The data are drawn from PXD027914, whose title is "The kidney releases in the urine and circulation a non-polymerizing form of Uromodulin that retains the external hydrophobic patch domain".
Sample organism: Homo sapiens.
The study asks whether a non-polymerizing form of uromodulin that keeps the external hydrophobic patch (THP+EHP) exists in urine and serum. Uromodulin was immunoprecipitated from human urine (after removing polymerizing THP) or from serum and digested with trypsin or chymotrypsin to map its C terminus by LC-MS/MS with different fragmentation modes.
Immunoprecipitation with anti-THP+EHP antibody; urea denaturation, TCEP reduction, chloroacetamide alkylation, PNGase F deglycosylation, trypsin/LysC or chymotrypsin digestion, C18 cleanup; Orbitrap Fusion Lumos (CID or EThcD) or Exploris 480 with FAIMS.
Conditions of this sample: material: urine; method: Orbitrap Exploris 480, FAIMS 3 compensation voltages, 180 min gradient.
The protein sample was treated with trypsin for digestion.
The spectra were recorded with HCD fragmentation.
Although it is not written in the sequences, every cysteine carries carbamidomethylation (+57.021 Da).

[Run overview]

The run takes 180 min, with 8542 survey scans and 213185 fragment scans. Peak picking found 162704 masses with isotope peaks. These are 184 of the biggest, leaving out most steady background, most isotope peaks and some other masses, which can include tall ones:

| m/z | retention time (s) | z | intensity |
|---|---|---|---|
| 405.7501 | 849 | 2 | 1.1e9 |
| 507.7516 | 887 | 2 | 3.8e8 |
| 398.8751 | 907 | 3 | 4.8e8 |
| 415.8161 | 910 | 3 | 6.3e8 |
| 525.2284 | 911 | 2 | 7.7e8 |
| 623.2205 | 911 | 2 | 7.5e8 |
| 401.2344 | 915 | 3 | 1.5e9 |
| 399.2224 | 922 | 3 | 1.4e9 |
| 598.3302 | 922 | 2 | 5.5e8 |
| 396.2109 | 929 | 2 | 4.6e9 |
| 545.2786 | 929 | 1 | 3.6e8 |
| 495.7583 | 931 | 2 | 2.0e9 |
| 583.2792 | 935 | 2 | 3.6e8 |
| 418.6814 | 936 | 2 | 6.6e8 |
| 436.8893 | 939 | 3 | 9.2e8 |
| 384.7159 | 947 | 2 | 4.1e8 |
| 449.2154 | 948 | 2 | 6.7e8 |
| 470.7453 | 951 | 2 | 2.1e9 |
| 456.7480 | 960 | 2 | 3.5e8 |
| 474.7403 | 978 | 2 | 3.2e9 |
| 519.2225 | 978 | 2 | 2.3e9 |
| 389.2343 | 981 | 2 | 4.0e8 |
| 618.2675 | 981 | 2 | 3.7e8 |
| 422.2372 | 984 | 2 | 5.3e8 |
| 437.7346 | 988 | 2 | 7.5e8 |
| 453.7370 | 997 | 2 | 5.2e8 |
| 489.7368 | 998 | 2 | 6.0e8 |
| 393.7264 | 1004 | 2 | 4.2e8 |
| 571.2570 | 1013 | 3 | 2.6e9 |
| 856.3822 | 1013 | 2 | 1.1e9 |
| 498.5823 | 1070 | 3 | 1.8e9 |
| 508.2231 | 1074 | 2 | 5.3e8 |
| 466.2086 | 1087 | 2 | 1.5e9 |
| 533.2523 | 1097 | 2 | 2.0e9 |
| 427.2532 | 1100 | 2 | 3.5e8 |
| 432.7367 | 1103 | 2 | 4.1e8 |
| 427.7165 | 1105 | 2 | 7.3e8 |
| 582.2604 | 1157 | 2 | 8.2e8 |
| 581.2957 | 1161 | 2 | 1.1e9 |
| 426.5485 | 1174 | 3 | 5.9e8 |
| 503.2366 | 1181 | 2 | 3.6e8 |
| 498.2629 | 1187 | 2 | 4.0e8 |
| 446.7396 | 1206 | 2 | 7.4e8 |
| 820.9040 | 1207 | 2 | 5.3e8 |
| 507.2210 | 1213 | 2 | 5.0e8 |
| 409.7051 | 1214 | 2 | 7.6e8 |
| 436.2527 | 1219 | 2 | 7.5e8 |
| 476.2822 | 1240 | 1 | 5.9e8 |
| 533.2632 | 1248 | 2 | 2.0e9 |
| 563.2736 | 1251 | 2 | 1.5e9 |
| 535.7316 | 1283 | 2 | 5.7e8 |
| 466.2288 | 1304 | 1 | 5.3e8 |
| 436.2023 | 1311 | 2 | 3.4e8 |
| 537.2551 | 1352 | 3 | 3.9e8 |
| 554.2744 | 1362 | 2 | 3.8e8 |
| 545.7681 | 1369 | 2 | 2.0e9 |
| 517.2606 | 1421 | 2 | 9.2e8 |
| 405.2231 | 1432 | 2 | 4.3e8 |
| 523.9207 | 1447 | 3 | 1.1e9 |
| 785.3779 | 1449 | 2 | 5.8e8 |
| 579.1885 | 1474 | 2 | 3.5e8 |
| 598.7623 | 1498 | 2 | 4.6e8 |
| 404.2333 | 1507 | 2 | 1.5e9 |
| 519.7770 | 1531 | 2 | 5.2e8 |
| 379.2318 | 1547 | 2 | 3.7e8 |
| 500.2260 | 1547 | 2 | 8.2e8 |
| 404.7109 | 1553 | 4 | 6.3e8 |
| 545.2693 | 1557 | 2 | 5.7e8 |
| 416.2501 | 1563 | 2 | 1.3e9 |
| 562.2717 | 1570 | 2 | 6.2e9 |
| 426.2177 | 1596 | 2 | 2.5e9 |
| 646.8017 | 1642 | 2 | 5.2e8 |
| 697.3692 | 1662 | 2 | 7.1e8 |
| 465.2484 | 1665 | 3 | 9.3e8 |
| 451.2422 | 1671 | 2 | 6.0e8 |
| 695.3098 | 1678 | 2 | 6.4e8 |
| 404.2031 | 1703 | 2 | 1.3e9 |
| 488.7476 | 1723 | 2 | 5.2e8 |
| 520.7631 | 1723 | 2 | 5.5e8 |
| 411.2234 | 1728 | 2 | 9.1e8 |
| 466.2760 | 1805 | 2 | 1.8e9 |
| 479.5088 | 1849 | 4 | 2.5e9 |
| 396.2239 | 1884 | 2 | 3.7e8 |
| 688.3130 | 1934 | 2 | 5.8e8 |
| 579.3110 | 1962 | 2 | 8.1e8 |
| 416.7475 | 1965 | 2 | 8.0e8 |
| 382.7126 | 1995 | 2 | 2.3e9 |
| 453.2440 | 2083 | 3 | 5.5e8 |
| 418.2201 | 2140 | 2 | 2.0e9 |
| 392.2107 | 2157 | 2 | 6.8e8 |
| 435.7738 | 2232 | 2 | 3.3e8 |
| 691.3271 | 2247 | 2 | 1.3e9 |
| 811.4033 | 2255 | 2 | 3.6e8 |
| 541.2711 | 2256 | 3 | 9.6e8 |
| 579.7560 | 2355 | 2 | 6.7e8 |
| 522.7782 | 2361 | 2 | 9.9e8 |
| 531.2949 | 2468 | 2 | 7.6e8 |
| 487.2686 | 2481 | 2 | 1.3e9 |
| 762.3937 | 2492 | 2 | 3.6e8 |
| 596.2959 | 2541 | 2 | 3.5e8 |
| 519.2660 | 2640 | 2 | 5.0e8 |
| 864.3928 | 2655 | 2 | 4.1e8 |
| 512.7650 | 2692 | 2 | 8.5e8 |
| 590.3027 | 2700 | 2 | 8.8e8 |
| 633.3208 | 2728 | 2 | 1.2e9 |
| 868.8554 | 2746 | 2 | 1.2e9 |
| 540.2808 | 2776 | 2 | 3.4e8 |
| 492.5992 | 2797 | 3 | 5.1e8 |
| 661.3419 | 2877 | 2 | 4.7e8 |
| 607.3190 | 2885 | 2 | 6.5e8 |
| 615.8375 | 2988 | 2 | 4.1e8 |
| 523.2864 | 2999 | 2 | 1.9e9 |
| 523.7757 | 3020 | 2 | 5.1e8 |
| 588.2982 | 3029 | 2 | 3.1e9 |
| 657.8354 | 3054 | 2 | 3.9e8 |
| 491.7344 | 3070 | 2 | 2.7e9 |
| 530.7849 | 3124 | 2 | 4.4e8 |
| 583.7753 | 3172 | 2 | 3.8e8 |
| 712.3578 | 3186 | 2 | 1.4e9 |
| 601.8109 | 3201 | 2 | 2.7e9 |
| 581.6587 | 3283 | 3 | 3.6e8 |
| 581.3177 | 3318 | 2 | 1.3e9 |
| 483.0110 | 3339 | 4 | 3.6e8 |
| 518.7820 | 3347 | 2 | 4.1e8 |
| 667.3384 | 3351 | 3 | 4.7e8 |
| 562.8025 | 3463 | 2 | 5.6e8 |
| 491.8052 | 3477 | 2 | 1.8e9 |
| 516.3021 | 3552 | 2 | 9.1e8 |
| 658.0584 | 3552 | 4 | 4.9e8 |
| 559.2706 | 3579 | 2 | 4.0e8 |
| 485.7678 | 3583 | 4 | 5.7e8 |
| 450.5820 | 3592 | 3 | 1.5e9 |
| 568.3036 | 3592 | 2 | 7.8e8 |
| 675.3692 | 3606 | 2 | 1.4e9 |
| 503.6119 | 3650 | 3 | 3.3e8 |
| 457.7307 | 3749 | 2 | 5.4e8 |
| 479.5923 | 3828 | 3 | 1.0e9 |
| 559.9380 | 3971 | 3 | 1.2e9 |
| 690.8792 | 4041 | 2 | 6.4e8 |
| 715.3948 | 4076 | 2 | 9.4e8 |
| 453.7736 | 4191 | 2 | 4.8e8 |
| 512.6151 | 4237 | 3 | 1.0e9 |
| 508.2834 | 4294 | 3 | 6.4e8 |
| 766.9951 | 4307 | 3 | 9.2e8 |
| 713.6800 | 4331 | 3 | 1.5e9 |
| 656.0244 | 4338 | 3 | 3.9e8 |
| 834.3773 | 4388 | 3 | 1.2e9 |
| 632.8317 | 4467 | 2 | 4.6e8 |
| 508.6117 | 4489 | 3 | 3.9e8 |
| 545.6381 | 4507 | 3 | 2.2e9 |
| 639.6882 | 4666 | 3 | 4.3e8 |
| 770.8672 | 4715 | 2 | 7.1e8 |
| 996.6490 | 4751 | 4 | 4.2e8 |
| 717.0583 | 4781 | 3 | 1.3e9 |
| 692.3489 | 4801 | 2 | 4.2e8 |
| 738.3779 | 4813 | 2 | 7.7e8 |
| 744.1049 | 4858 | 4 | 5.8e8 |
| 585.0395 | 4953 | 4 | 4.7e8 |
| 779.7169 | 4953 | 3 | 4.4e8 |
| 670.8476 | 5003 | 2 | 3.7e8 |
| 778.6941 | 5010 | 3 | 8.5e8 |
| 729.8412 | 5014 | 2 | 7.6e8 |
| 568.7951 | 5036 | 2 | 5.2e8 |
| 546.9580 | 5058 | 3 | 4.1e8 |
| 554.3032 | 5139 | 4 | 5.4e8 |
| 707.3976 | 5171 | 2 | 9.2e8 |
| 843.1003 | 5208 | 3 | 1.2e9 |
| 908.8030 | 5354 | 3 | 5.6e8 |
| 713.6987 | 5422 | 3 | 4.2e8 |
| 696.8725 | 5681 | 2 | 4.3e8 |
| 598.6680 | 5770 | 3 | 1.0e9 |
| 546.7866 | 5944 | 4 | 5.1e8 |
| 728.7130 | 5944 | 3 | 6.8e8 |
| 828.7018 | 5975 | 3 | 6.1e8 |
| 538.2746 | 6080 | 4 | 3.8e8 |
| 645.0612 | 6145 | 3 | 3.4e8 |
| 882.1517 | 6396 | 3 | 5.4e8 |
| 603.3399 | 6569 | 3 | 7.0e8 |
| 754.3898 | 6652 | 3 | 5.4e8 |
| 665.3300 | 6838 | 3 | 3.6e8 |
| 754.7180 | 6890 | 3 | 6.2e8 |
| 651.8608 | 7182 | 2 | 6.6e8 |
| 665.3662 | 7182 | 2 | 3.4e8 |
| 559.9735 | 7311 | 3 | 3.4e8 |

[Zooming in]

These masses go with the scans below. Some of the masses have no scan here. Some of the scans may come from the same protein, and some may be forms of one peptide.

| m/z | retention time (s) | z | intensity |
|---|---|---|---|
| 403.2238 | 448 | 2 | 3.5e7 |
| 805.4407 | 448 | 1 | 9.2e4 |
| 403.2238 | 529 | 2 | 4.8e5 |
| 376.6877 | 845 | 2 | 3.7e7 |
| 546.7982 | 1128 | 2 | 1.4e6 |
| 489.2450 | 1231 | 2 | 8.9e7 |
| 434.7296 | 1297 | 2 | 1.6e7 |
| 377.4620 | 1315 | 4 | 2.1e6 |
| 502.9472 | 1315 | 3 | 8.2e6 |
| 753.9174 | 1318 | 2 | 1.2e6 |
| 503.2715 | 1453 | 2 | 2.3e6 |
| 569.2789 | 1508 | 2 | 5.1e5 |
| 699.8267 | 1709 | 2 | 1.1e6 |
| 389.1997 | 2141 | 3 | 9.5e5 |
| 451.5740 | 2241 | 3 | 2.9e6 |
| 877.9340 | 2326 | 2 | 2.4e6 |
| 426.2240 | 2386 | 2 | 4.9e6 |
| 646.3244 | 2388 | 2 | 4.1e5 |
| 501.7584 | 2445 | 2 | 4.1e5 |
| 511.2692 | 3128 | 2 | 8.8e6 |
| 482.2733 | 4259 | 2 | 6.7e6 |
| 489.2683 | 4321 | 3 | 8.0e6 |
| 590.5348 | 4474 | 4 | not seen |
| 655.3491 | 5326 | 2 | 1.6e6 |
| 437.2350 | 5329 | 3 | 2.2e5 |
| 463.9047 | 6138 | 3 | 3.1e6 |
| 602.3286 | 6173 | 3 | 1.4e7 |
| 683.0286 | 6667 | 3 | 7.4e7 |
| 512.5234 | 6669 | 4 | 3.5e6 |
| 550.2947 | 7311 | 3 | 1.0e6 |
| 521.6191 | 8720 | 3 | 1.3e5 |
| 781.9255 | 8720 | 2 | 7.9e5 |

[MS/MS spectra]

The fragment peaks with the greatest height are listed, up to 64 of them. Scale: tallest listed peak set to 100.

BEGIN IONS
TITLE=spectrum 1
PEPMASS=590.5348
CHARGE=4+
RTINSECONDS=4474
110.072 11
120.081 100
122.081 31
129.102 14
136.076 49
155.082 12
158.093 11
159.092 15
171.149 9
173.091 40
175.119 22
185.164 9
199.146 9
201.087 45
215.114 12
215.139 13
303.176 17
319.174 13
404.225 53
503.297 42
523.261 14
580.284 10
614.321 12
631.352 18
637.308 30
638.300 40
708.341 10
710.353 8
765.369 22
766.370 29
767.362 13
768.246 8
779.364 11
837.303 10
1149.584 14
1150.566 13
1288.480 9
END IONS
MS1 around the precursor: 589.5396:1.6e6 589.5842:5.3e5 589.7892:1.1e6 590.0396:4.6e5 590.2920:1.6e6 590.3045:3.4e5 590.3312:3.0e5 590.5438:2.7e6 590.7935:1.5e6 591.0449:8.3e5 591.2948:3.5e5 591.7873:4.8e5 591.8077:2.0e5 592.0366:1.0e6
Peptide candidates:
* AEAESWYQTKYEELQVTAGR (prob. 90%)
Peak identities: 136.076 -> immonium Y; 158.093 -> y(1)-NH3+; 159.092 -> immonium W; 173.091 -> a(2)+; 175.119 -> y(1)+; 201.087 -> b(2)+; 215.114 -> y(2)-NH3+; 303.176 -> y(3)+; 404.225 -> y(4)+; 503.297 -> y(5)+; 614.321 -> y(6)-NH3+; 631.352 -> y(6)+
Apparently also in the isolation window: FSSCGGGGGSFGAGGGFGSR, 3+, precursor 589.25. Ions: 319.174 -> y(3)+; 523.261 -> y(5)+; 580.284 -> y(6)+; 637.308 -> y(7)+; 708.341 -> y(8)+; 765.369 -> y(9)+

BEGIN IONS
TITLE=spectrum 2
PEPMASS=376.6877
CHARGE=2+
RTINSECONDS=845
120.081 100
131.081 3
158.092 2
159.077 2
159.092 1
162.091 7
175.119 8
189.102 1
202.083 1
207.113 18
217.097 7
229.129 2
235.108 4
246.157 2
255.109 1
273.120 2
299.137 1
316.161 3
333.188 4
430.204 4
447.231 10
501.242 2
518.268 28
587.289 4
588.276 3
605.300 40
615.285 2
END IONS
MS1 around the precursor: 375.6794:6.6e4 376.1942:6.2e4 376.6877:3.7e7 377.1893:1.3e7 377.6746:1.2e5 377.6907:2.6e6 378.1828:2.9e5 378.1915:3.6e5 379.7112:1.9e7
Peptide candidates:
* FSANSAR (prob. 99%)
Peak identities: 120.081 -> immonium F; 131.081 -> internal SA-CO; 158.092 -> y(1)-NH3+; 159.077 -> internal SA; 175.119 -> y(1)+; 202.083 -> internal NS; 207.113 -> a(2)+; 217.097 -> b(2)-H2O+; 229.129 -> y(2)-NH3+; 235.108 -> b(2)+; 246.157 -> y(2)+; 255.109 -> internal SAN-H2O; 273.120 -> internal SAN; 316.161 -> y(3)-NH3+; 333.188 -> y(3)+; 430.204 -> y(4)-NH3+; 447.231 -> y(4)+; 501.242 -> y(5)-NH3+; 518.268 -> y(5)+; 587.289 -> y(6)-H2O+; 588.276 -> y(6)-NH3+; 605.300 -> y(6)+

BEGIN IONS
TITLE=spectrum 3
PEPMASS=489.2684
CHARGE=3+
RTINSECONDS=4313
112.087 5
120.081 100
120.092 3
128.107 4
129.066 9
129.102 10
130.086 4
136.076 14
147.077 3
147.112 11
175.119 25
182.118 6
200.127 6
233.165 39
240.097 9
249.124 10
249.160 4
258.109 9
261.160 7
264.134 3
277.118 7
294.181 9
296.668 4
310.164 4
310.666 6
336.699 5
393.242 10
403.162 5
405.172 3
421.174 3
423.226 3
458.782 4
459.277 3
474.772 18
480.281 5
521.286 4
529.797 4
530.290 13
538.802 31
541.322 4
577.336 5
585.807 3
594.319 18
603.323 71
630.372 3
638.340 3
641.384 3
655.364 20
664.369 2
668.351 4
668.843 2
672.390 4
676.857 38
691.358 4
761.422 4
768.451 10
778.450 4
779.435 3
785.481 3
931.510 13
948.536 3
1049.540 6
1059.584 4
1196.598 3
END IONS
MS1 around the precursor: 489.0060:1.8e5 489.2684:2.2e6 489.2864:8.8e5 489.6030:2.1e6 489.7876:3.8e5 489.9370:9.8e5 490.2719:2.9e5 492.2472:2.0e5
Peptide candidates:
* LFEQYINNLRR (prob. 99%)
Peak identities: 112.087 -> immonium R-NH3; 120.081 -> immonium F; 136.076 -> immonium Y; 175.119 -> y(1)+; 233.165 -> a(2)+; 240.097 -> internal EQ-H2O; 249.124 -> internal FE-CO; 258.109 -> internal EQ; 261.160 -> b(2)+; 277.118 -> internal FE; 336.699 -> y(5)++; 393.242 -> y(6)++; 403.162 -> internal EQY-H2O; 421.174 -> internal EQY; 474.772 -> y(7)++; 530.290 -> y(8)-NH3++; 538.802 -> y(8)++; 541.322 -> y(4)-NH3+; 594.319 -> y(9)-H2O++; 603.323 -> y(9)++; 655.364 -> y(5)-NH3+; 672.390 -> y(5)+; 676.857 -> y(10)++; 768.451 -> y(6)-NH3+; 785.481 -> y(6)+; 931.510 -> y(7)-NH3+; 948.536 -> y(7)+

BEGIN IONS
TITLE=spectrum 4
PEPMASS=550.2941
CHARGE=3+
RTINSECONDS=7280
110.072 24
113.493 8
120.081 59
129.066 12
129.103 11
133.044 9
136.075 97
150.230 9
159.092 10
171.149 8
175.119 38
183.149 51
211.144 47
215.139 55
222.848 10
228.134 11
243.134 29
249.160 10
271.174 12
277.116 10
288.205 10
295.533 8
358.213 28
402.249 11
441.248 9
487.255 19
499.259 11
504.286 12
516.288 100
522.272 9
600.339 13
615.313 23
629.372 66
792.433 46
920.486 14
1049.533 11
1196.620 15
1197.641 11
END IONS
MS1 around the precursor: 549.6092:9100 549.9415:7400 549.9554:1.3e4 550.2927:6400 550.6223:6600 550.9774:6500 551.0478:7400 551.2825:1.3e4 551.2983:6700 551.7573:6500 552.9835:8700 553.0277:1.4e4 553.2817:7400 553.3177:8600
Peptide candidates:
* LEPLFEQYINNLR (prob. 99%)
Peak identities: 120.081 -> immonium F; 136.075 -> immonium Y; 175.119 -> y(1)+; 183.149 -> internal PL-CO; 211.144 -> internal PL; 215.139 -> a(2)+; 228.134 -> internal IN; 243.134 -> b(2)+; 271.174 -> y(2)-NH3+; 277.116 -> internal FE; 288.205 -> y(2)+; 358.213 -> internal PLF; 402.249 -> y(3)+; 487.255 -> internal EPLF; 499.259 -> y(4)-NH3+; 516.288 -> y(4)+; 600.339 -> b(5)+; 615.313 -> internal PLFEQ; 629.372 -> y(5)+; 792.433 -> y(6)+; 920.486 -> y(7)+; 1049.533 -> y(8)+; 1196.620 -> y(9)+

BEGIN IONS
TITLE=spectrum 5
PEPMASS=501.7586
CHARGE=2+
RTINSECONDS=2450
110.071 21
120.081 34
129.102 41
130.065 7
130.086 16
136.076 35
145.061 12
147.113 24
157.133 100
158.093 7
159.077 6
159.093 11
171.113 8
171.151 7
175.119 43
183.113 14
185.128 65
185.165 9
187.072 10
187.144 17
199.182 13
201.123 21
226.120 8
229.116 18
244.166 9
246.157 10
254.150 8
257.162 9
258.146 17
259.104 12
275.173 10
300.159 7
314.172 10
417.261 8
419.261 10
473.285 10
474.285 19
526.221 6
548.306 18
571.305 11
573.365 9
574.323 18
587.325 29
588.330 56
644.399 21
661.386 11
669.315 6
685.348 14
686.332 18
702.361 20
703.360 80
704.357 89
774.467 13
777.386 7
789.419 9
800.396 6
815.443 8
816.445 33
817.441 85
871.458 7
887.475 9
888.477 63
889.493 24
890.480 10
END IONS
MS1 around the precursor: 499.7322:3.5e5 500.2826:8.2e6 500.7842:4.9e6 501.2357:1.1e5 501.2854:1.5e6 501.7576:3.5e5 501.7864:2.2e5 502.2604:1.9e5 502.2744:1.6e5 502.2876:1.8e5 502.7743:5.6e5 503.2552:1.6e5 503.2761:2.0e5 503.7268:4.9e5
Peptide candidates:
* EGLEDALQK (prob. 99%)
Peak identities: 129.102 -> y(1)-H2O+; 130.086 -> y(1)-NH3+; 147.113 -> y(1)+; 159.077 -> a(2)+; 187.072 -> b(2)+; 257.162 -> y(2)-H2O+; 258.146 -> y(2)-NH3+; 275.173 -> y(2)+; 300.159 -> b(3)+; 526.221 -> b(5)-H2O+; 574.323 -> y(5)+; 685.348 -> y(6)-H2O+; 686.332 -> y(6)-NH3+; 703.360 -> y(6)+; 816.445 -> y(7)+

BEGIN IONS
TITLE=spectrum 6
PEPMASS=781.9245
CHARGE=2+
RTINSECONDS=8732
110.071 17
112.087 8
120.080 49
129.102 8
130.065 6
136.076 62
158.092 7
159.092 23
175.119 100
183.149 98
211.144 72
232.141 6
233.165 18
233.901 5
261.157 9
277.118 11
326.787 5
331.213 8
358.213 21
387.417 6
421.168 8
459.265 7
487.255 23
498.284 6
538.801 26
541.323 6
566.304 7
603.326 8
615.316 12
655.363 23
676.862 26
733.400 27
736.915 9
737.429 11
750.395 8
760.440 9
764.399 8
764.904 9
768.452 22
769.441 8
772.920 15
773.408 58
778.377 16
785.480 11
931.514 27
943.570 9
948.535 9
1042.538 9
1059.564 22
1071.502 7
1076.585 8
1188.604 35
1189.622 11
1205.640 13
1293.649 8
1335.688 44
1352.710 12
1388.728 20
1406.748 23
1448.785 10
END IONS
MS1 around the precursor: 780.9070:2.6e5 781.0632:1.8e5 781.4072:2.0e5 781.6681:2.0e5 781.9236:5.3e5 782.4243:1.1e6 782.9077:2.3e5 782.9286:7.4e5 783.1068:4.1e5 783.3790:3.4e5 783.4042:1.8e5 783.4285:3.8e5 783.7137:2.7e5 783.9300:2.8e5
Compared with scan 3, the neutral mass is about 97.05 Da heavier. The peaks in common include that scan's y(1)+, y(6)+, y(7)+, y(8)++, y(9)++ and y(10)++. Moved by the same mass: that scan's b(2)+ to 358.213 (b(3)+ here).
Peptide candidates:
* PLFEQYINNLRR (prob. 99%)
Peak identities: 112.087 -> immonium R-NH3; 120.080 -> immonium F; 136.076 -> immonium Y; 158.092 -> y(1)-NH3+; 175.119 -> y(1)+; 183.149 -> a(2)+; 211.144 -> b(2)+; 277.118 -> internal FE; 358.213 -> b(3)+; 487.255 -> b(4)+; 538.801 -> y(8)++; 541.323 -> y(4)-NH3+; 603.326 -> y(9)++; 615.316 -> b(5)+; 655.363 -> y(5)-NH3+; 676.862 -> y(10)++; 733.400 -> y(11)++; 768.452 -> y(6)-NH3+; 772.920 -> p-H2O++; 773.408 -> p-NH3++; 778.377 -> b(6)+; 785.480 -> y(6)+; 931.514 -> y(7)-NH3+; 948.535 -> y(7)+; 1059.564 -> y(8)-NH3+; 1076.585 -> y(8)+; 1188.604 -> y(9)-NH3+; 1205.640 -> y(9)+; 1335.688 -> y(10)-NH3+; 1352.710 -> y(10)+; 1388.728 -> b(11)+; 1448.785 -> y(11)-NH3+

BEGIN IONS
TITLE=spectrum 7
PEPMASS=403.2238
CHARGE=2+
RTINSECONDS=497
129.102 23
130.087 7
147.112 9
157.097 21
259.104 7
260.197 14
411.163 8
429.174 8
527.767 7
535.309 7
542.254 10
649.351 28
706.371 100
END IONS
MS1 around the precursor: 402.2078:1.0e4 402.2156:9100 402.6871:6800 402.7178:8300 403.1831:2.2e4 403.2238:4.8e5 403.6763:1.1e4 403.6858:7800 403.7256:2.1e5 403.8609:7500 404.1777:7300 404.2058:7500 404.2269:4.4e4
Peptide candidates:
* VGGGSSTIK (prob. 99%)
Peak identities: 129.102 -> a(2)+; 130.087 -> y(1)-NH3+; 147.112 -> y(1)+; 157.097 -> b(2)+; 259.104 -> internal GGGS; 260.197 -> y(2)+; 535.309 -> y(5)+; 649.351 -> y(7)+; 706.371 -> y(8)+

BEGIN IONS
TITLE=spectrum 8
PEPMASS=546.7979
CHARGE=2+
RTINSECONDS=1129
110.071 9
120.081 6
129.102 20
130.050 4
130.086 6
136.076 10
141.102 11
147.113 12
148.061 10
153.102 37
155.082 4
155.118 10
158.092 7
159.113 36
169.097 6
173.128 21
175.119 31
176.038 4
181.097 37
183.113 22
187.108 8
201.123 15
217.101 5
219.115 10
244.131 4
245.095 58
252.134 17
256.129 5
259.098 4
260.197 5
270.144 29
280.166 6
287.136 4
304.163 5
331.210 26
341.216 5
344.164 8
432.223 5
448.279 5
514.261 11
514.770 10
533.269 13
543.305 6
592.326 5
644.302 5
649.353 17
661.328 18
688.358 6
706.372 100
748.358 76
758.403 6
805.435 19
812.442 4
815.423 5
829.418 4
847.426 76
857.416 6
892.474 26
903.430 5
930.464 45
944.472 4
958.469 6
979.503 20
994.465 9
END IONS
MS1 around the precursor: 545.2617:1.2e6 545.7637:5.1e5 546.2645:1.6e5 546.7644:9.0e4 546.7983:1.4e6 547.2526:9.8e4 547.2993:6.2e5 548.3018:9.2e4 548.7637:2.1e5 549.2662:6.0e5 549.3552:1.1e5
Compared with scan 7, the neutral mass is about 287.15 Da heavier. The peaks in common include that scan's y(1)+, y(2)+, y(7)+ and y(8)+.
Peptide candidates:
* LSSVGGGSSTIK (prob. 99%)
Peak identities: 129.102 -> y(1)-H2O+; 130.086 -> y(1)-NH3+; 147.113 -> y(1)+; 173.128 -> a(2)+; 183.113 -> b(2)-H2O+; 201.123 -> b(2)+; 244.131 -> internal SVG; 260.197 -> y(2)+; 270.144 -> b(3)-H2O+; 448.279 -> y(4)+; 592.326 -> y(6)+; 649.353 -> y(7)+; 688.358 -> y(8)-H2O+; 706.372 -> y(8)+; 805.435 -> y(9)+; 892.474 -> y(10)+; 979.503 -> y(11)+

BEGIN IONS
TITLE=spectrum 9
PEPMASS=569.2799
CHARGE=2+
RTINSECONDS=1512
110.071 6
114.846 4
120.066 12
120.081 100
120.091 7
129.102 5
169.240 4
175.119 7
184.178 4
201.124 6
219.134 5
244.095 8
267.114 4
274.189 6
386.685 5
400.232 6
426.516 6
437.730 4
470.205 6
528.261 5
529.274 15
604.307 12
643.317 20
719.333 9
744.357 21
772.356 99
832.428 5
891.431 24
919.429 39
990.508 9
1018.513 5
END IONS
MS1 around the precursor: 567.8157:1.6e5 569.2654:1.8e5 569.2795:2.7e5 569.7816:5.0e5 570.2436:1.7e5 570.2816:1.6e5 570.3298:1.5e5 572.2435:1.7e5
Peptide candidates:
* RTAAENEFVT (prob. 99%)
Peak identities: 120.066 -> y(1)+; 120.081 -> immonium F; 201.124 -> y(2)-H2O+; 219.134 -> y(2)+; 244.095 -> internal EN; 386.685 -> b(7)++; 400.232 -> b(4)+; 529.274 -> b(5)+; 643.317 -> b(6)+; 772.356 -> b(7)+; 891.431 -> a(8)+; 919.429 -> b(8)+

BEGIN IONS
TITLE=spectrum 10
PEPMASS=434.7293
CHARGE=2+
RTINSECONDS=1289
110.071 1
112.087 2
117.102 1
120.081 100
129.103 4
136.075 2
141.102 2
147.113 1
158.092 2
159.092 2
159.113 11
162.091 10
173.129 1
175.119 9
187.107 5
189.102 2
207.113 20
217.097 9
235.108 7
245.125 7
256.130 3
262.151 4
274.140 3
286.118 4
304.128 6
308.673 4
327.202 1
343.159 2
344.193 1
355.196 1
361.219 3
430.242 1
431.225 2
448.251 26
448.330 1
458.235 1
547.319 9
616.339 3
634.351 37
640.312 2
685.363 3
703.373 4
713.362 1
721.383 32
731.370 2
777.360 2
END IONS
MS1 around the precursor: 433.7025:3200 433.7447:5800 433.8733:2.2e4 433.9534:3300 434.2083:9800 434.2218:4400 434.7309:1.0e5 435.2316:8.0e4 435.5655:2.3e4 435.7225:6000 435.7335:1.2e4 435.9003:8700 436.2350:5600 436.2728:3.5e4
Peptide candidates:
* FSSVSVSR (prob. 99%)
Peak identities: 112.087 -> immonium R-NH3; 120.081 -> immonium F; 158.092 -> y(1)-NH3+; 159.113 -> internal SV-CO; 175.119 -> y(1)+; 187.107 -> internal SV; 207.113 -> a(2)+; 217.097 -> b(2)-H2O+; 235.108 -> b(2)+; 245.125 -> y(2)-NH3+; 256.130 -> internal SSV-H2O; 262.151 -> y(2)+; 274.140 -> internal SSV; 304.128 -> b(3)-H2O+; 308.673 -> y(6)-H2O++; 344.193 -> y(3)-NH3+; 361.219 -> y(3)+; 430.242 -> y(4)-H2O+; 431.225 -> y(4)-NH3+; 448.251 -> y(4)+; 547.319 -> y(5)+; 616.339 -> y(6)-H2O+; 634.351 -> y(6)+; 703.373 -> y(7)-H2O+; 721.383 -> y(7)+

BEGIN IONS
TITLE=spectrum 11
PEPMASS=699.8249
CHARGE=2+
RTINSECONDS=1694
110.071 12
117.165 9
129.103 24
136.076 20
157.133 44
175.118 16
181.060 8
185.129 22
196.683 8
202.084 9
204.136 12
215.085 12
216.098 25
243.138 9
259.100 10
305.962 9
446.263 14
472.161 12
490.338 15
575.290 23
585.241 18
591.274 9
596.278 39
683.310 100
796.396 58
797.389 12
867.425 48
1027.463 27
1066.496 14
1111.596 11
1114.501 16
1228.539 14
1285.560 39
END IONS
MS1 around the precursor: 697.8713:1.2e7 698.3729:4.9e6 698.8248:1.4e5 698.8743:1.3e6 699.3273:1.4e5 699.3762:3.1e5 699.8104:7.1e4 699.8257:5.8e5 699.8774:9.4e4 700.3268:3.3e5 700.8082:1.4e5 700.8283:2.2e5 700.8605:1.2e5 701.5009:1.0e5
Peptide candidates:
* IGGGSCAISGGYGSR (prob. 99%)
Peak identities: 136.076 -> immonium Y; 157.133 -> internal AI-CO; 175.118 -> y(1)+; 185.129 -> internal AI; 202.084 -> internal GGS; 585.241 -> b(7)-H2O+; 596.278 -> y(6)+; 683.310 -> y(7)+; 796.396 -> y(8)+; 867.425 -> y(9)+; 1027.463 -> y(10)+; 1114.501 -> y(11)+; 1228.539 -> y(13)+; 1285.560 -> y(14)+

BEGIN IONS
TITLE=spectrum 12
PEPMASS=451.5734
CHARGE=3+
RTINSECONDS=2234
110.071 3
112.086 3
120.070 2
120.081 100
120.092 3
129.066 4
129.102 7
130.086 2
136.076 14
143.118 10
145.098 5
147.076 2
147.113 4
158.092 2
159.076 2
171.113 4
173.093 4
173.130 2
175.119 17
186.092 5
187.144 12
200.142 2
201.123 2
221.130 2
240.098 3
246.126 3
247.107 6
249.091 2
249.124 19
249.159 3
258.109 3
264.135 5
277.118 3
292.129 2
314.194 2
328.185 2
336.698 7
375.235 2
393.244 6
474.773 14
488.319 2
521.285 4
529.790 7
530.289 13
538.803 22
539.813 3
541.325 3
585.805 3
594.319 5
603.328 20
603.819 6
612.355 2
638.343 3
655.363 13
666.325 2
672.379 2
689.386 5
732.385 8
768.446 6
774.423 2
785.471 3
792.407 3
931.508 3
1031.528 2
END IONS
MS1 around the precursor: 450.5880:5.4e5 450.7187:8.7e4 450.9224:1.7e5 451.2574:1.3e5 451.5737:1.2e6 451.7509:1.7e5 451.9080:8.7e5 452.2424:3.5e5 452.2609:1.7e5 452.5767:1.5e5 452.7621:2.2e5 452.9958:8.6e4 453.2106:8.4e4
Against scan 3, the neutral mass is about 113.08 Da lighter. Recurring here: scan 3's y(1)+, y(5)+, y(5)++, y(6)+, y(6)++, y(7)++, y(8)++ and y(9)++.
Peptide candidates:
* FEQYINNLRR (prob. 99%)
Peak identities: 112.086 -> immonium R-NH3; 120.081 -> immonium F; 136.076 -> immonium Y; 158.092 -> y(1)-NH3+; 175.119 -> y(1)+; 240.098 -> internal EQ-H2O; 249.124 -> a(2)+; 258.109 -> internal EQ; 264.135 -> internal QY-CO; 277.118 -> b(2)+; 292.129 -> internal QY; 314.194 -> y(2)-NH3+; 328.185 -> y(5)-NH3++; 336.698 -> y(5)++; 393.244 -> y(6)++; 474.773 -> y(7)++; 530.289 -> y(8)-NH3++; 538.803 -> y(8)++; 541.325 -> y(4)-NH3+; 594.319 -> y(9)-H2O++; 603.328 -> y(9)++; 655.363 -> y(5)-NH3+; 672.379 -> y(5)+; 768.446 -> y(6)-NH3+; 785.471 -> y(6)+; 931.508 -> y(7)-NH3+

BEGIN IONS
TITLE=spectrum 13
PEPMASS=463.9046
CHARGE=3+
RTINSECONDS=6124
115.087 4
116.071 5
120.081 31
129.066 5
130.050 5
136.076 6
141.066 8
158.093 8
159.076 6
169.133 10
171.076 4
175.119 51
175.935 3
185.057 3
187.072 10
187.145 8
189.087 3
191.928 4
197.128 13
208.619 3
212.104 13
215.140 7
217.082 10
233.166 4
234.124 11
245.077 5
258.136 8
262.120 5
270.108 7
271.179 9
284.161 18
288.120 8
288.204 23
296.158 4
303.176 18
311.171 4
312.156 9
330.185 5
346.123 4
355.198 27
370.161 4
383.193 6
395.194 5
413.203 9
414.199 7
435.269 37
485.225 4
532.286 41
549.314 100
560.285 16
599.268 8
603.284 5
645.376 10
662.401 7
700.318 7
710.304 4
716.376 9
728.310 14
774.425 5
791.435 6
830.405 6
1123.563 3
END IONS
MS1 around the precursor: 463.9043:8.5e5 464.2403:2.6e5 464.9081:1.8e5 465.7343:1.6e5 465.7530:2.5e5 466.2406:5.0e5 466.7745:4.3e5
Peptide candidates:
* ADTLTD[-18.0106]EINFLR (prob. 45%)
* ADTLT[-18.0106]DEINFLR (prob. 35%)
* ADTLTDE[-18.0106]INFLR (prob. 5%)
The fragments leave the site open.
Peak identities for the leading candidate: 120.081 -> immonium F; 158.093 -> y(1)-NH3+; 159.076 -> a(2)+; 175.119 -> y(1)+; 187.072 -> b(2)+; 187.145 -> internal TL-CO; 189.087 -> internal DT-CO; 197.128 -> internal TL-H2O; 215.140 -> internal TL; 217.082 -> internal DT; 234.124 -> internal NF-CO; 262.120 -> internal NF; 270.108 -> b(3)-H2O+; 271.179 -> y(2)-NH3+; 288.120 -> b(3)+; 288.204 -> y(2)+; 312.156 -> internal LTD[-18.0106]; 383.193 -> b(4)-H2O+; 413.203 -> internal TLTD[-18.0106]; 435.269 -> y(3)+; 532.286 -> y(4)-NH3+; 549.314 -> y(4)+; 599.268 -> b(6)+; 645.376 -> y(5)-NH3+; 662.401 -> y(5)+; 700.318 -> a(7)+; 710.304 -> b(7)-H2O+; 728.310 -> b(7)+; 774.425 -> y(6)-NH3+; 791.435 -> y(6)+

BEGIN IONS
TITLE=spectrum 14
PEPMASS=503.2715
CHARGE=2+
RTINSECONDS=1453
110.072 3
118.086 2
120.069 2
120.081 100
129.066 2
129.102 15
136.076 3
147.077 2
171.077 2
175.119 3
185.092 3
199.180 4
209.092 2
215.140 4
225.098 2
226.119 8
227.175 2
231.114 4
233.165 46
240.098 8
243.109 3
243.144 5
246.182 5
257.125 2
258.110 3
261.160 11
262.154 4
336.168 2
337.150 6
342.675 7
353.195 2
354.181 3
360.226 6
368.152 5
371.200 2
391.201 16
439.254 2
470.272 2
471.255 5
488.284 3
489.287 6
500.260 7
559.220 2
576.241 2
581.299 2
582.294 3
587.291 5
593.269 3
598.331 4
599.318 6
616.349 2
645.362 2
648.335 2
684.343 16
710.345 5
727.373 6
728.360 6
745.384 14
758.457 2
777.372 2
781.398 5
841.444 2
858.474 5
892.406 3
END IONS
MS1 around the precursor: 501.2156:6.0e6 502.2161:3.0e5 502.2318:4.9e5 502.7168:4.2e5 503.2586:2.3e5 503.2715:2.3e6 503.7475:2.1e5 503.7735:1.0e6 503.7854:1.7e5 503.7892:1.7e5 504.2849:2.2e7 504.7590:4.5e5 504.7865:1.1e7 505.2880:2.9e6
Peptide candidates:
* FLEQQNKV (prob. 99%)
Peak identities: 118.086 -> y(1)+; 120.081 -> immonium F; 233.165 -> a(2)+; 240.098 -> internal EQ-H2O; 243.109 -> internal QN; 243.144 -> internal NK; 246.182 -> y(2)+; 257.125 -> internal QQ; 258.110 -> internal EQ; 261.160 -> b(2)+; 360.226 -> y(3)+; 470.272 -> y(4)-H2O+; 471.255 -> y(4)-NH3+; 488.284 -> y(4)+; 500.260 -> b(4)-H2O+; 599.318 -> y(5)-NH3+; 616.349 -> y(5)+; 727.373 -> y(6)-H2O+; 728.360 -> y(6)-NH3+; 745.384 -> y(6)+; 841.444 -> y(7)-NH3+; 858.474 -> y(7)+

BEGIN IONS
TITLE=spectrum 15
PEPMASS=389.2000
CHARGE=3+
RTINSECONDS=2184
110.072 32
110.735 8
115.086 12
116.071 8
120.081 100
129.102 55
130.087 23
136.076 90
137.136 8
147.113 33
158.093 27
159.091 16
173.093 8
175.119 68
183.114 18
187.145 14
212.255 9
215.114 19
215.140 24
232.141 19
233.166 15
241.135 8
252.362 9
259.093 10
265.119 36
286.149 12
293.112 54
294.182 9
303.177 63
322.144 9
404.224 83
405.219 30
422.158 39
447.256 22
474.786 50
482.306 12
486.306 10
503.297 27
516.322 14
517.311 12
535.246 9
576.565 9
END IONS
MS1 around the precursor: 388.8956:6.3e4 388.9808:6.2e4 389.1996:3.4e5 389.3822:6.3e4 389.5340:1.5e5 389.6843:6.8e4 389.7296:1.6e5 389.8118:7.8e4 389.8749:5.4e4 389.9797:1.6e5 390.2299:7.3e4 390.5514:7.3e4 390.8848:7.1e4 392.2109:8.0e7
Relative to scan 1, the neutral mass is about 1193.53 Da lighter. Recurring here: scan 1's y(1)+, y(3)+, y(4)+ and y(5)+.
Peptide candidates:
* YEELQVTAGR (prob. 99%)
Peak identities: 136.076 -> immonium Y; 158.093 -> y(1)-NH3+; 173.093 -> internal TA; 175.119 -> y(1)+; 215.114 -> y(2)-NH3+; 232.141 -> y(2)+; 259.093 -> internal EE; 265.119 -> a(2)+; 286.149 -> y(3)-NH3+; 293.112 -> b(2)+; 303.177 -> y(3)+; 404.224 -> y(4)+; 422.158 -> b(3)+; 503.297 -> y(5)+; 535.246 -> b(4)+

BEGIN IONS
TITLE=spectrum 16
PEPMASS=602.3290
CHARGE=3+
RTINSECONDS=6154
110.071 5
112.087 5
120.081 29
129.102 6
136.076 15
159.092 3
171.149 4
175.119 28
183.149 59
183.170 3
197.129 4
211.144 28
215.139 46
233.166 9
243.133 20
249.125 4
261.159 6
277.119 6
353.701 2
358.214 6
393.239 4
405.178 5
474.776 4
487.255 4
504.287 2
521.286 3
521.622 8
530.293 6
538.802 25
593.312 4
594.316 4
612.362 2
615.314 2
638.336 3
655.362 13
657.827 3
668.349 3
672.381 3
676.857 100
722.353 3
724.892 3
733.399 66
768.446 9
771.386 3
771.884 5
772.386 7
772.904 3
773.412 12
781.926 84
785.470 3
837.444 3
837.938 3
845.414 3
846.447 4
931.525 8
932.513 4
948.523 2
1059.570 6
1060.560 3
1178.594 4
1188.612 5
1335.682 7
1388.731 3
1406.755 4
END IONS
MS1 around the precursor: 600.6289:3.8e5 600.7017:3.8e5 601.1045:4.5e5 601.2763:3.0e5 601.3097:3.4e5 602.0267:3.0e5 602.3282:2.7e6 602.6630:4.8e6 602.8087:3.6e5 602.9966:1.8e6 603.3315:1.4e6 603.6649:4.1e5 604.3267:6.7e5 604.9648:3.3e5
Relative to scan 4, the neutral mass is about 156.10 Da heavier. Recurring here: scan 4's b(2)+ and y(1)+. Shifted by that mass: scan 4's y(4)+ to 672.381 (y(5)+ here), y(5)+ to 785.470 (y(6)+ here).
Peptide candidates:
* LEPLFEQYINNLRR (prob. 99%)
Peak identities: 112.087 -> immonium R-NH3; 120.081 -> immonium F; 136.076 -> immonium Y; 175.119 -> y(1)+; 183.149 -> internal PL-CO; 211.144 -> internal PL; 215.139 -> a(2)+; 233.166 -> internal LF-CO; 243.133 -> b(2)+; 249.125 -> internal FE-CO; 261.159 -> internal LF; 277.119 -> internal FE; 358.214 -> internal PLF; 393.239 -> y(6)++; 405.178 -> internal FEQ; 474.776 -> y(7)++; 487.255 -> internal EPLF; 521.622 -> y(12)+++; 530.293 -> y(8)-NH3++; 538.802 -> y(8)++; 594.316 -> y(9)-H2O++; 615.314 -> internal PLFEQ; 655.362 -> y(5)-NH3+; 668.349 -> y(10)-NH3++; 672.381 -> y(5)+; 676.857 -> y(10)++; 724.892 -> y(11)-NH3++; 733.399 -> y(11)++; 768.446 -> y(6)-NH3+; 773.412 -> y(12)-NH3++; 781.926 -> y(12)++; 785.470 -> y(6)+; 837.444 -> y(13)-H2O++; 837.938 -> y(13)-NH3++; 846.447 -> y(13)++; 1059.570 -> y(8)-NH3+; 1188.612 -> y(9)-NH3+; 1335.682 -> y(10)-NH3+

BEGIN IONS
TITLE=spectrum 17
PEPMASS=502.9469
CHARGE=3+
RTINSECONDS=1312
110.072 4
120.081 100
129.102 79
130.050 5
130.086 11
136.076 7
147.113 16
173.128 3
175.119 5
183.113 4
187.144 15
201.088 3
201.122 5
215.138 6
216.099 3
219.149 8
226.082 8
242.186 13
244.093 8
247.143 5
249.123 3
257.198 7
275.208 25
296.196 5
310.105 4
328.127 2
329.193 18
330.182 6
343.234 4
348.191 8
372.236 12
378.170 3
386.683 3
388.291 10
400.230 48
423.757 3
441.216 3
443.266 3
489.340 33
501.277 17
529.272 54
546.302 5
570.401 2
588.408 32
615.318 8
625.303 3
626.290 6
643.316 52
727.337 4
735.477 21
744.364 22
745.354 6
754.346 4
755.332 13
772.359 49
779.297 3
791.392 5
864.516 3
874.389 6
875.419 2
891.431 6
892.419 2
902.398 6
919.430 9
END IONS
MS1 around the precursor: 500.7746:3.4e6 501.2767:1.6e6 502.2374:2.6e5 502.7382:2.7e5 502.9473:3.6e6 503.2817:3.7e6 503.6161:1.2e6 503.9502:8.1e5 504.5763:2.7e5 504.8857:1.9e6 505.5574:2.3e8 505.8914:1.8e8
Relative to scan 9, the neutral mass is about 369.27 Da heavier. The peaks in common include scan 9's b(4)+, b(5)+, b(6)+, b(7)+, b(7)++ and b(8)+. Shifted by that mass: that scan's y(1)+ to 489.340 (y(4)+ here), y(2)+ to 588.408 (y(5)+ here).
Peptide candidates:
* RTAAENEFVTLKK (prob. 99%)
Peak identities: 120.081 -> immonium F; 129.102 -> y(1)-H2O+; 130.086 -> y(1)-NH3+; 147.113 -> y(1)+; 173.128 -> internal VT-CO; 183.113 -> internal VT-H2O; 187.144 -> internal TL-CO; 201.088 -> internal AE; 201.122 -> internal VT; 215.138 -> internal TL; 216.099 -> internal EN-CO; 219.149 -> internal FV-CO; 226.082 -> internal EN-H2O; 242.186 -> internal LK; 244.093 -> internal EN; 247.143 -> internal FV; 257.198 -> y(2)-H2O+; 275.208 -> y(2)+; 329.193 -> b(3)+; 330.182 -> internal FVT-H2O; 343.234 -> internal TLK; 348.191 -> internal FVT; 372.236 -> a(4)+; 378.170 -> b(7)-NH3++; 386.683 -> b(7)++; 388.291 -> y(3)+; 400.230 -> b(4)+; 423.757 -> y(7)-H2O++; 489.340 -> y(4)+; 501.277 -> a(5)+; 529.272 -> b(5)+; 570.401 -> y(5)-H2O+; 588.408 -> y(5)+; 615.318 -> a(6)+; 625.303 -> b(6)-H2O+; 626.290 -> b(6)-NH3+; 643.316 -> b(6)+; 735.477 -> y(6)+; 744.364 -> a(7)+; 754.346 -> b(7)-H2O+; 755.332 -> b(7)-NH3+; 772.359 -> b(7)+; 864.516 -> y(7)+; 891.431 -> a(8)+; 902.398 -> b(8)-NH3+; 919.430 -> b(8)+

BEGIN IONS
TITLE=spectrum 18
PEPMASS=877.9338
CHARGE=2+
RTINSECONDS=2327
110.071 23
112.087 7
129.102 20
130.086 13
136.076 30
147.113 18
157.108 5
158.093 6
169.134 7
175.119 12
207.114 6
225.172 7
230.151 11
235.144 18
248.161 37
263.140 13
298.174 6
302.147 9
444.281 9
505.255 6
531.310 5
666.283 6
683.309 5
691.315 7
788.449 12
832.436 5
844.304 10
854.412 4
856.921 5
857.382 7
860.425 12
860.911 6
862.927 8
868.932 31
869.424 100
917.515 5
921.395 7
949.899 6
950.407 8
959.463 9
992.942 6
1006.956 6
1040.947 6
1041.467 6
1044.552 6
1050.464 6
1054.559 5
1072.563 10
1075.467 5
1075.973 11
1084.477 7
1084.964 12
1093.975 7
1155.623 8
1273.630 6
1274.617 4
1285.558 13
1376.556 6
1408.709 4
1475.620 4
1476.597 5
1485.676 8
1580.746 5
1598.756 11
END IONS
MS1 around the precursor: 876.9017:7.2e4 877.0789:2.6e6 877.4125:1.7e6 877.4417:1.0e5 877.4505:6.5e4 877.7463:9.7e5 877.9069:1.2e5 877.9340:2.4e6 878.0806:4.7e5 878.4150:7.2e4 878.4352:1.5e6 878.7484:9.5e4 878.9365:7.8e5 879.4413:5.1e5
Compared with scan 11, this peptide measures about 356.22 Da heavier. The peaks in common include scan 11's y(1)+, y(7)+ and y(14)+.
Peptide candidates:
* RISIGGGSCAISGGYGSR (prob. 90%)
Peak identities: 112.087 -> immonium R-NH3; 136.076 -> immonium Y; 157.108 -> y(1)-H2O+; 158.093 -> y(1)-NH3+; 175.119 -> y(1)+; 302.147 -> y(3)-NH3+; 666.283 -> y(7)-NH3+; 683.309 -> y(7)+; 691.315 -> y(15)-NH3++; 868.932 -> p-H2O++; 869.424 -> p-NH3++; 959.463 -> b(10)+; 1072.563 -> b(11)+; 1273.630 -> b(14)+; 1285.558 -> y(14)+; 1485.676 -> y(16)+; 1580.746 -> b(17)+; 1598.756 -> y(17)+

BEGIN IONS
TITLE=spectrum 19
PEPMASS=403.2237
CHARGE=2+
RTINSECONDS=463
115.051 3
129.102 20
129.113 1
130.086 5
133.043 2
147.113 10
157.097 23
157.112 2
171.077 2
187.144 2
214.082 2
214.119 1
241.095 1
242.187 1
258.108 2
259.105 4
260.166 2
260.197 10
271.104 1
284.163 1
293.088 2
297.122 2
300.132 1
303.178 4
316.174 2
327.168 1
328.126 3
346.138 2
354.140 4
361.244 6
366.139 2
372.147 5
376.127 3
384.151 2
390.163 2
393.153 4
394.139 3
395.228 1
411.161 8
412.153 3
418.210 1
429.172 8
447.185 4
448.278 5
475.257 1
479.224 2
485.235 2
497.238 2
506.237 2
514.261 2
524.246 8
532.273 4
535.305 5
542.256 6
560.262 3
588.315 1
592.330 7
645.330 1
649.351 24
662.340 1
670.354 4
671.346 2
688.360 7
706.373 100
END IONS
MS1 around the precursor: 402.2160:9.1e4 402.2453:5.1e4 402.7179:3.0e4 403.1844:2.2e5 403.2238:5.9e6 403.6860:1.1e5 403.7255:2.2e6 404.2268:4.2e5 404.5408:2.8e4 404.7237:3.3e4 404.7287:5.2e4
The same precursor as scan 7. The peaks in common include that scan's b(2)+, y(1)+, y(2)+, y(5)+, y(7)+ and y(8)+.
Peptide candidates:
* VGGGSSTIK (prob. 99%)
Peak identities: 115.051 -> internal GG; 129.102 -> a(2)+; 130.086 -> y(1)-NH3+; 147.113 -> y(1)+; 157.097 -> b(2)+; 214.119 -> b(3)+; 242.187 -> y(2)-H2O+; 259.105 -> internal GGGS; 260.197 -> y(2)+; 316.174 -> y(7)-H2O++; 361.244 -> y(3)+; 448.278 -> y(4)+; 535.305 -> y(5)+; 592.330 -> y(6)+; 649.351 -> y(7)+; 688.360 -> y(8)-H2O+; 706.373 -> y(8)+

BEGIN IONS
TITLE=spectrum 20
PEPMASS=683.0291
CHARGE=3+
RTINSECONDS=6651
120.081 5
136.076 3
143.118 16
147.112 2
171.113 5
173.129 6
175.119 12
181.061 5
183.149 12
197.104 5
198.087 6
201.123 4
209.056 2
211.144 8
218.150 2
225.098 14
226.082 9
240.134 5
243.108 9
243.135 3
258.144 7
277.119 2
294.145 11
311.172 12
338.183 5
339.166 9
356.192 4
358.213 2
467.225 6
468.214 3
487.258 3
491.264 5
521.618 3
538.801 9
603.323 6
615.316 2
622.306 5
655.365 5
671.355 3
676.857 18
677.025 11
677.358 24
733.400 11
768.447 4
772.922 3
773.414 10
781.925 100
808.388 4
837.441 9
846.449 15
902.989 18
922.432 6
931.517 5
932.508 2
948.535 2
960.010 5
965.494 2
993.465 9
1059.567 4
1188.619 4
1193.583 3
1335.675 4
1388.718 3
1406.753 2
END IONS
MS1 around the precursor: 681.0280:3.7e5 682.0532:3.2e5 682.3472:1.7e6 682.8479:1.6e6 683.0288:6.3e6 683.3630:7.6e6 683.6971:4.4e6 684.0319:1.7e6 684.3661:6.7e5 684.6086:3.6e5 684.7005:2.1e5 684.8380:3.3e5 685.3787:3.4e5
Relative to scan 16, this peptide measures about 242.10 Da heavier. Recurring here: scan 16's y(1)+, y(8)++, y(10)++, y(11)++, y(12)++ and y(13)++.
Peptide candidates:
* QNLEPLFEQYINNLRR (prob. 99%)
Peak identities: 120.081 -> immonium F; 136.076 -> immonium Y; 175.119 -> y(1)+; 183.149 -> internal PL-CO; 211.144 -> internal PL; 225.098 -> b(2)-H2O+; 226.082 -> b(2)-NH3+; 243.108 -> b(2)+; 243.135 -> internal LE; 277.119 -> internal FE; 338.183 -> b(3)-H2O+; 339.166 -> b(3)-NH3+; 356.192 -> b(3)+; 358.213 -> internal PLF; 467.225 -> b(4)-H2O+; 487.258 -> internal EPLF; 538.801 -> y(8)++; 603.323 -> y(9)++; 615.316 -> internal PLFEQ; 655.365 -> y(5)-NH3+; 676.857 -> y(10)++; 677.025 -> p-H2O+++; 677.358 -> p-NH3+++; 733.400 -> y(11)++; 768.447 -> y(6)-NH3+; 772.922 -> y(12)-H2O++; 773.414 -> y(12)-NH3++; 781.925 -> y(12)++; 837.441 -> y(13)-H2O++; 846.449 -> y(13)++; 902.989 -> y(14)++; 931.517 -> y(7)-NH3+; 948.535 -> y(7)+; 960.010 -> y(15)++; 1059.567 -> y(8)-NH3+; 1188.619 -> y(9)-NH3+; 1335.675 -> y(10)-NH3+
Apparently also in the isolation window: GISLANWMCLAK, 2+, precursor 682.35. Ions: 147.112 -> y(1)+; 171.113 -> b(2)+; 218.150 -> y(2)+; 258.144 -> b(3)+; 491.264 -> y(4)+; 622.306 -> y(5)+; 808.388 -> y(6)+; 922.432 -> y(7)+; 993.465 -> y(8)+; 1193.583 -> y(10)+

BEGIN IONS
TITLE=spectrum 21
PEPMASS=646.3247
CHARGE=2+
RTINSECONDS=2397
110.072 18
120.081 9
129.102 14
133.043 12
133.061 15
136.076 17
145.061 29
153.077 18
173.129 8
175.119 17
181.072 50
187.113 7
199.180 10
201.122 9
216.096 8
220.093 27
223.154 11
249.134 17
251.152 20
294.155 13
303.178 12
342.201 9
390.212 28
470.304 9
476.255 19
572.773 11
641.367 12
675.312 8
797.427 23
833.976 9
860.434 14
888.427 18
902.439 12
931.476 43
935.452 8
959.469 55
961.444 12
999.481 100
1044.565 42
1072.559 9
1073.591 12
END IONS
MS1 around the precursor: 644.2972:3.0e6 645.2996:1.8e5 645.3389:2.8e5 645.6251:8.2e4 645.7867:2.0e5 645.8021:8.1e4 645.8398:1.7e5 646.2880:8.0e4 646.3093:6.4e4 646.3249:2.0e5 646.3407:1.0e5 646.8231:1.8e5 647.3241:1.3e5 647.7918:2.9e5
Relative to scan 18, the neutral mass is about 463.22 Da lighter. Recurring here: that scan's b(10)+ and b(11)+. Shifted by that mass: that scan's y(7)+ to 220.093 (y(3)+ here).
Peptide candidates:
* RISIGGGSCAISGG (prob. 90%)
Peak identities: 133.043 -> immonium C(cam); 133.061 -> y(2)+; 220.093 -> y(3)+; 470.304 -> b(4)+; 641.367 -> b(7)+; 860.434 -> a(9)+; 888.427 -> b(9)+; 931.476 -> a(10)+; 959.469 -> b(10)+; 1044.565 -> a(11)+; 1072.559 -> b(11)+

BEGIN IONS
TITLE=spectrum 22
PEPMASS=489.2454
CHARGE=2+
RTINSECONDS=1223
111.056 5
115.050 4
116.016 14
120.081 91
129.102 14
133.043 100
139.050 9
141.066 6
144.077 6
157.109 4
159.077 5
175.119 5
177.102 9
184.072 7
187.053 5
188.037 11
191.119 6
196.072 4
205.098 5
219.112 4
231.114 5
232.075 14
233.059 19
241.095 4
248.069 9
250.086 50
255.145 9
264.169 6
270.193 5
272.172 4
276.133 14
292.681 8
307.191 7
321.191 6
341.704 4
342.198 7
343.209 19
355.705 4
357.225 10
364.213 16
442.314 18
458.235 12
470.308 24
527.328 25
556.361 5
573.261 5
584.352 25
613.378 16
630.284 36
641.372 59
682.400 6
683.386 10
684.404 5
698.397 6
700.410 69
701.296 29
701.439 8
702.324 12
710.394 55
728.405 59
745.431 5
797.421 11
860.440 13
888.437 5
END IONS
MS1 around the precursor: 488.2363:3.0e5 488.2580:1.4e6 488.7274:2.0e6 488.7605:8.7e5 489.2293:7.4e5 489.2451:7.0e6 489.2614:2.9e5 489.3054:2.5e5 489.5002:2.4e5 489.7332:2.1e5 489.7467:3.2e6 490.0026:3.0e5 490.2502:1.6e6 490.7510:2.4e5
Against scan 21, this peptide measures about 314.16 Da lighter. Recurring here: that scan's b(4)+, b(7)+ and b(9)+.
Peptide candidates:
* RISIGGGSCA (prob. 99%)
Peak identities: 133.043 -> immonium C(cam); 232.075 -> y(2)-H2O+; 250.086 -> y(2)+; 264.169 -> b(5)++; 270.193 -> b(2)+; 292.681 -> b(6)++; 321.191 -> b(7)++; 355.705 -> b(8)-H2O++; 357.225 -> b(3)+; 442.314 -> a(4)+; 470.308 -> b(4)+; 527.328 -> b(5)+; 556.361 -> a(6)+; 584.352 -> b(6)+; 613.378 -> a(7)+; 641.372 -> b(7)+; 700.410 -> a(8)+; 710.394 -> b(8)-H2O+; 728.405 -> b(8)+; 860.440 -> a(9)+; 888.437 -> b(9)+

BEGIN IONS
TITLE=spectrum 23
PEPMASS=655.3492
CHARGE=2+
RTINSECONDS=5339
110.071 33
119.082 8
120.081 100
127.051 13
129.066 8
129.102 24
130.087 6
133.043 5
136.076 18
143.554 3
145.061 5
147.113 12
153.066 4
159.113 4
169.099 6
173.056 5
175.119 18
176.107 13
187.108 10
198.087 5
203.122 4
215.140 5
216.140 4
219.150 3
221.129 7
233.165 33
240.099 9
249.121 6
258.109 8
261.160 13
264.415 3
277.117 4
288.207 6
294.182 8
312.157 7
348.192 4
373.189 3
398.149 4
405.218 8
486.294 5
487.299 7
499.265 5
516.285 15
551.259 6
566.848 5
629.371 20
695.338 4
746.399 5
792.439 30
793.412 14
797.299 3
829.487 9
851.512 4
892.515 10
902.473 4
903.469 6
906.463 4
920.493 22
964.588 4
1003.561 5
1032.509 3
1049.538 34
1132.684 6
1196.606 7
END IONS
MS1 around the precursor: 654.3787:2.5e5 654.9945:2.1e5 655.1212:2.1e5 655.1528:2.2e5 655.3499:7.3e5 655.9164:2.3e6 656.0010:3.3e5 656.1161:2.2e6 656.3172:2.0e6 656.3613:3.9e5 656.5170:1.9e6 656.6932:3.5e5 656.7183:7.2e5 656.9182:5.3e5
Against scan 3, this peptide measures about 156.10 Da lighter. Shared peaks include scan 3's b(2)+ and y(1)+. Moved by the same mass: scan 3's y(5)+ to 516.285 (y(4)+ here), y(6)+ to 629.371 (y(5)+ here), y(7)+ to 792.439 (y(6)+ here).
Peptide candidates:
* LFEQYINNLR (prob. 99%)
Peak identities: 120.081 -> immonium F; 136.076 -> immonium Y; 175.119 -> y(1)+; 233.165 -> a(2)+; 240.099 -> internal EQ-H2O; 249.121 -> internal FE-CO; 258.109 -> internal EQ; 261.160 -> b(2)+; 277.117 -> internal FE; 288.207 -> y(2)+; 499.265 -> y(4)-NH3+; 516.285 -> y(4)+; 629.371 -> y(5)+; 792.439 -> y(6)+; 903.469 -> y(7)-NH3+; 920.493 -> y(7)+; 1032.509 -> y(8)-NH3+; 1049.538 -> y(8)+; 1196.606 -> y(9)+

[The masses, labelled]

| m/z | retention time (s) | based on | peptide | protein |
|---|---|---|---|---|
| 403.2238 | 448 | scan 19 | VGGGSSTIK | KRT6A (or a close relative), a contaminant |
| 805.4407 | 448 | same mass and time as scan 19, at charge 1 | VGGGSSTIK | KRT6A (or a close relative), a contaminant |
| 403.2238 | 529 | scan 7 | VGGGSSTIK | KRT6A (or a close relative), a contaminant |
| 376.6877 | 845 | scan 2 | FSANSAR | KRT6A (or a close relative), a contaminant |
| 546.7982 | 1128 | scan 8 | LSSVGGGSSTIK | KRT6A (or a close relative), a contaminant |
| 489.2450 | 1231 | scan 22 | RISIGGGSCA | KRT6A (or a close relative), a contaminant |
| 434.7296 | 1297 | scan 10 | FSSVSVSR | KRT6A (or a close relative), a contaminant |
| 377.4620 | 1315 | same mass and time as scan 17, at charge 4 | RTAAENEFVTLKK | KRT6A (or a close relative), a contaminant |
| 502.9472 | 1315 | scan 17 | RTAAENEFVTLKK | KRT6A (or a close relative), a contaminant |
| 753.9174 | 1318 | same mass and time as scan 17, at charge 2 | RTAAENEFVTLKK | KRT6A (or a close relative), a contaminant |
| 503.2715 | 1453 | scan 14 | FLEQQNKV | KRT6A (or a close relative), a contaminant |
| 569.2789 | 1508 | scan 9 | RTAAENEFVT | KRT6A (or a close relative), a contaminant |
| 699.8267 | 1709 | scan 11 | IGGGSCAISGGYGSR | KRT6A (or a close relative), a contaminant |
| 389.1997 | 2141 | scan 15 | YEELQVTAGR | KRT6A (or a close relative), a contaminant |
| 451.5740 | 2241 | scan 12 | FEQYINNLRR | KRT6A (or a close relative), a contaminant |
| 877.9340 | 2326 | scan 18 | RISIGGGSCAISGGYGSR | KRT6A (or a close relative), a contaminant |
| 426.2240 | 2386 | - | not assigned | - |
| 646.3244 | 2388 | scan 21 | RISIGGGSCAISGG | KRT6A (or a close relative), a contaminant |
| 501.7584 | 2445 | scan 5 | EGLEDALQK | KRT6A (or a close relative), a contaminant |
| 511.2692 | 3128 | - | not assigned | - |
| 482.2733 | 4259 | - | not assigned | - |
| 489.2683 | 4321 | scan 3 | LFEQYINNLRR | KRT6A (or a close relative), a contaminant |
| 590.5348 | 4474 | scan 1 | AEAESWYQTKYEELQVTAGR | KRT6A (or a close relative), a contaminant |
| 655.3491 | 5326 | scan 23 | LFEQYINNLR | KRT6A (or a close relative), a contaminant |
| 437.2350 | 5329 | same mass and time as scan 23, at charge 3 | LFEQYINNLR | KRT6A (or a close relative), a contaminant |
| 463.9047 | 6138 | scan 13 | ADTLTD[-18.0106]EINFLR (site uncertain) | KRT6A (or a close relative), a contaminant |
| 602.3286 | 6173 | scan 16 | LEPLFEQYINNLRR | KRT6A (or a close relative), a contaminant |
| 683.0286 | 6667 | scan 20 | QNLEPLFEQYINNLRR | KRT6A (or a close relative), a contaminant |
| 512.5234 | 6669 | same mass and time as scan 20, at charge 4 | QNLEPLFEQYINNLRR | KRT6A (or a close relative), a contaminant |
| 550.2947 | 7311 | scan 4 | LEPLFEQYINNLR | KRT6A (or a close relative), a contaminant |
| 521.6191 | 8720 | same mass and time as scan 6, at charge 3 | PLFEQYINNLRR | KRT6A (or a close relative), a contaminant |
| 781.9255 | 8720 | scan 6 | PLFEQYINNLRR | KRT6A (or a close relative), a contaminant |

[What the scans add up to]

- Scans 1, 2, 3, 4, 5, 6, 7, 8, 9, 10, 11, 12, 13, 14, 15, 16, 17, 18, 19, 20, 21, 22 and 23: 22 peptides of Keratin, type II cytoskeletal 6A (KRT6A, P02538), a common contaminant. These scans cover residues 18-24, 33-40, 69-86, 183-190, 208-223, 260-272, 288-299, 350-369, 428-436 and 539-550 of its 564 residues. 21 of the peptides could also come from a close relative.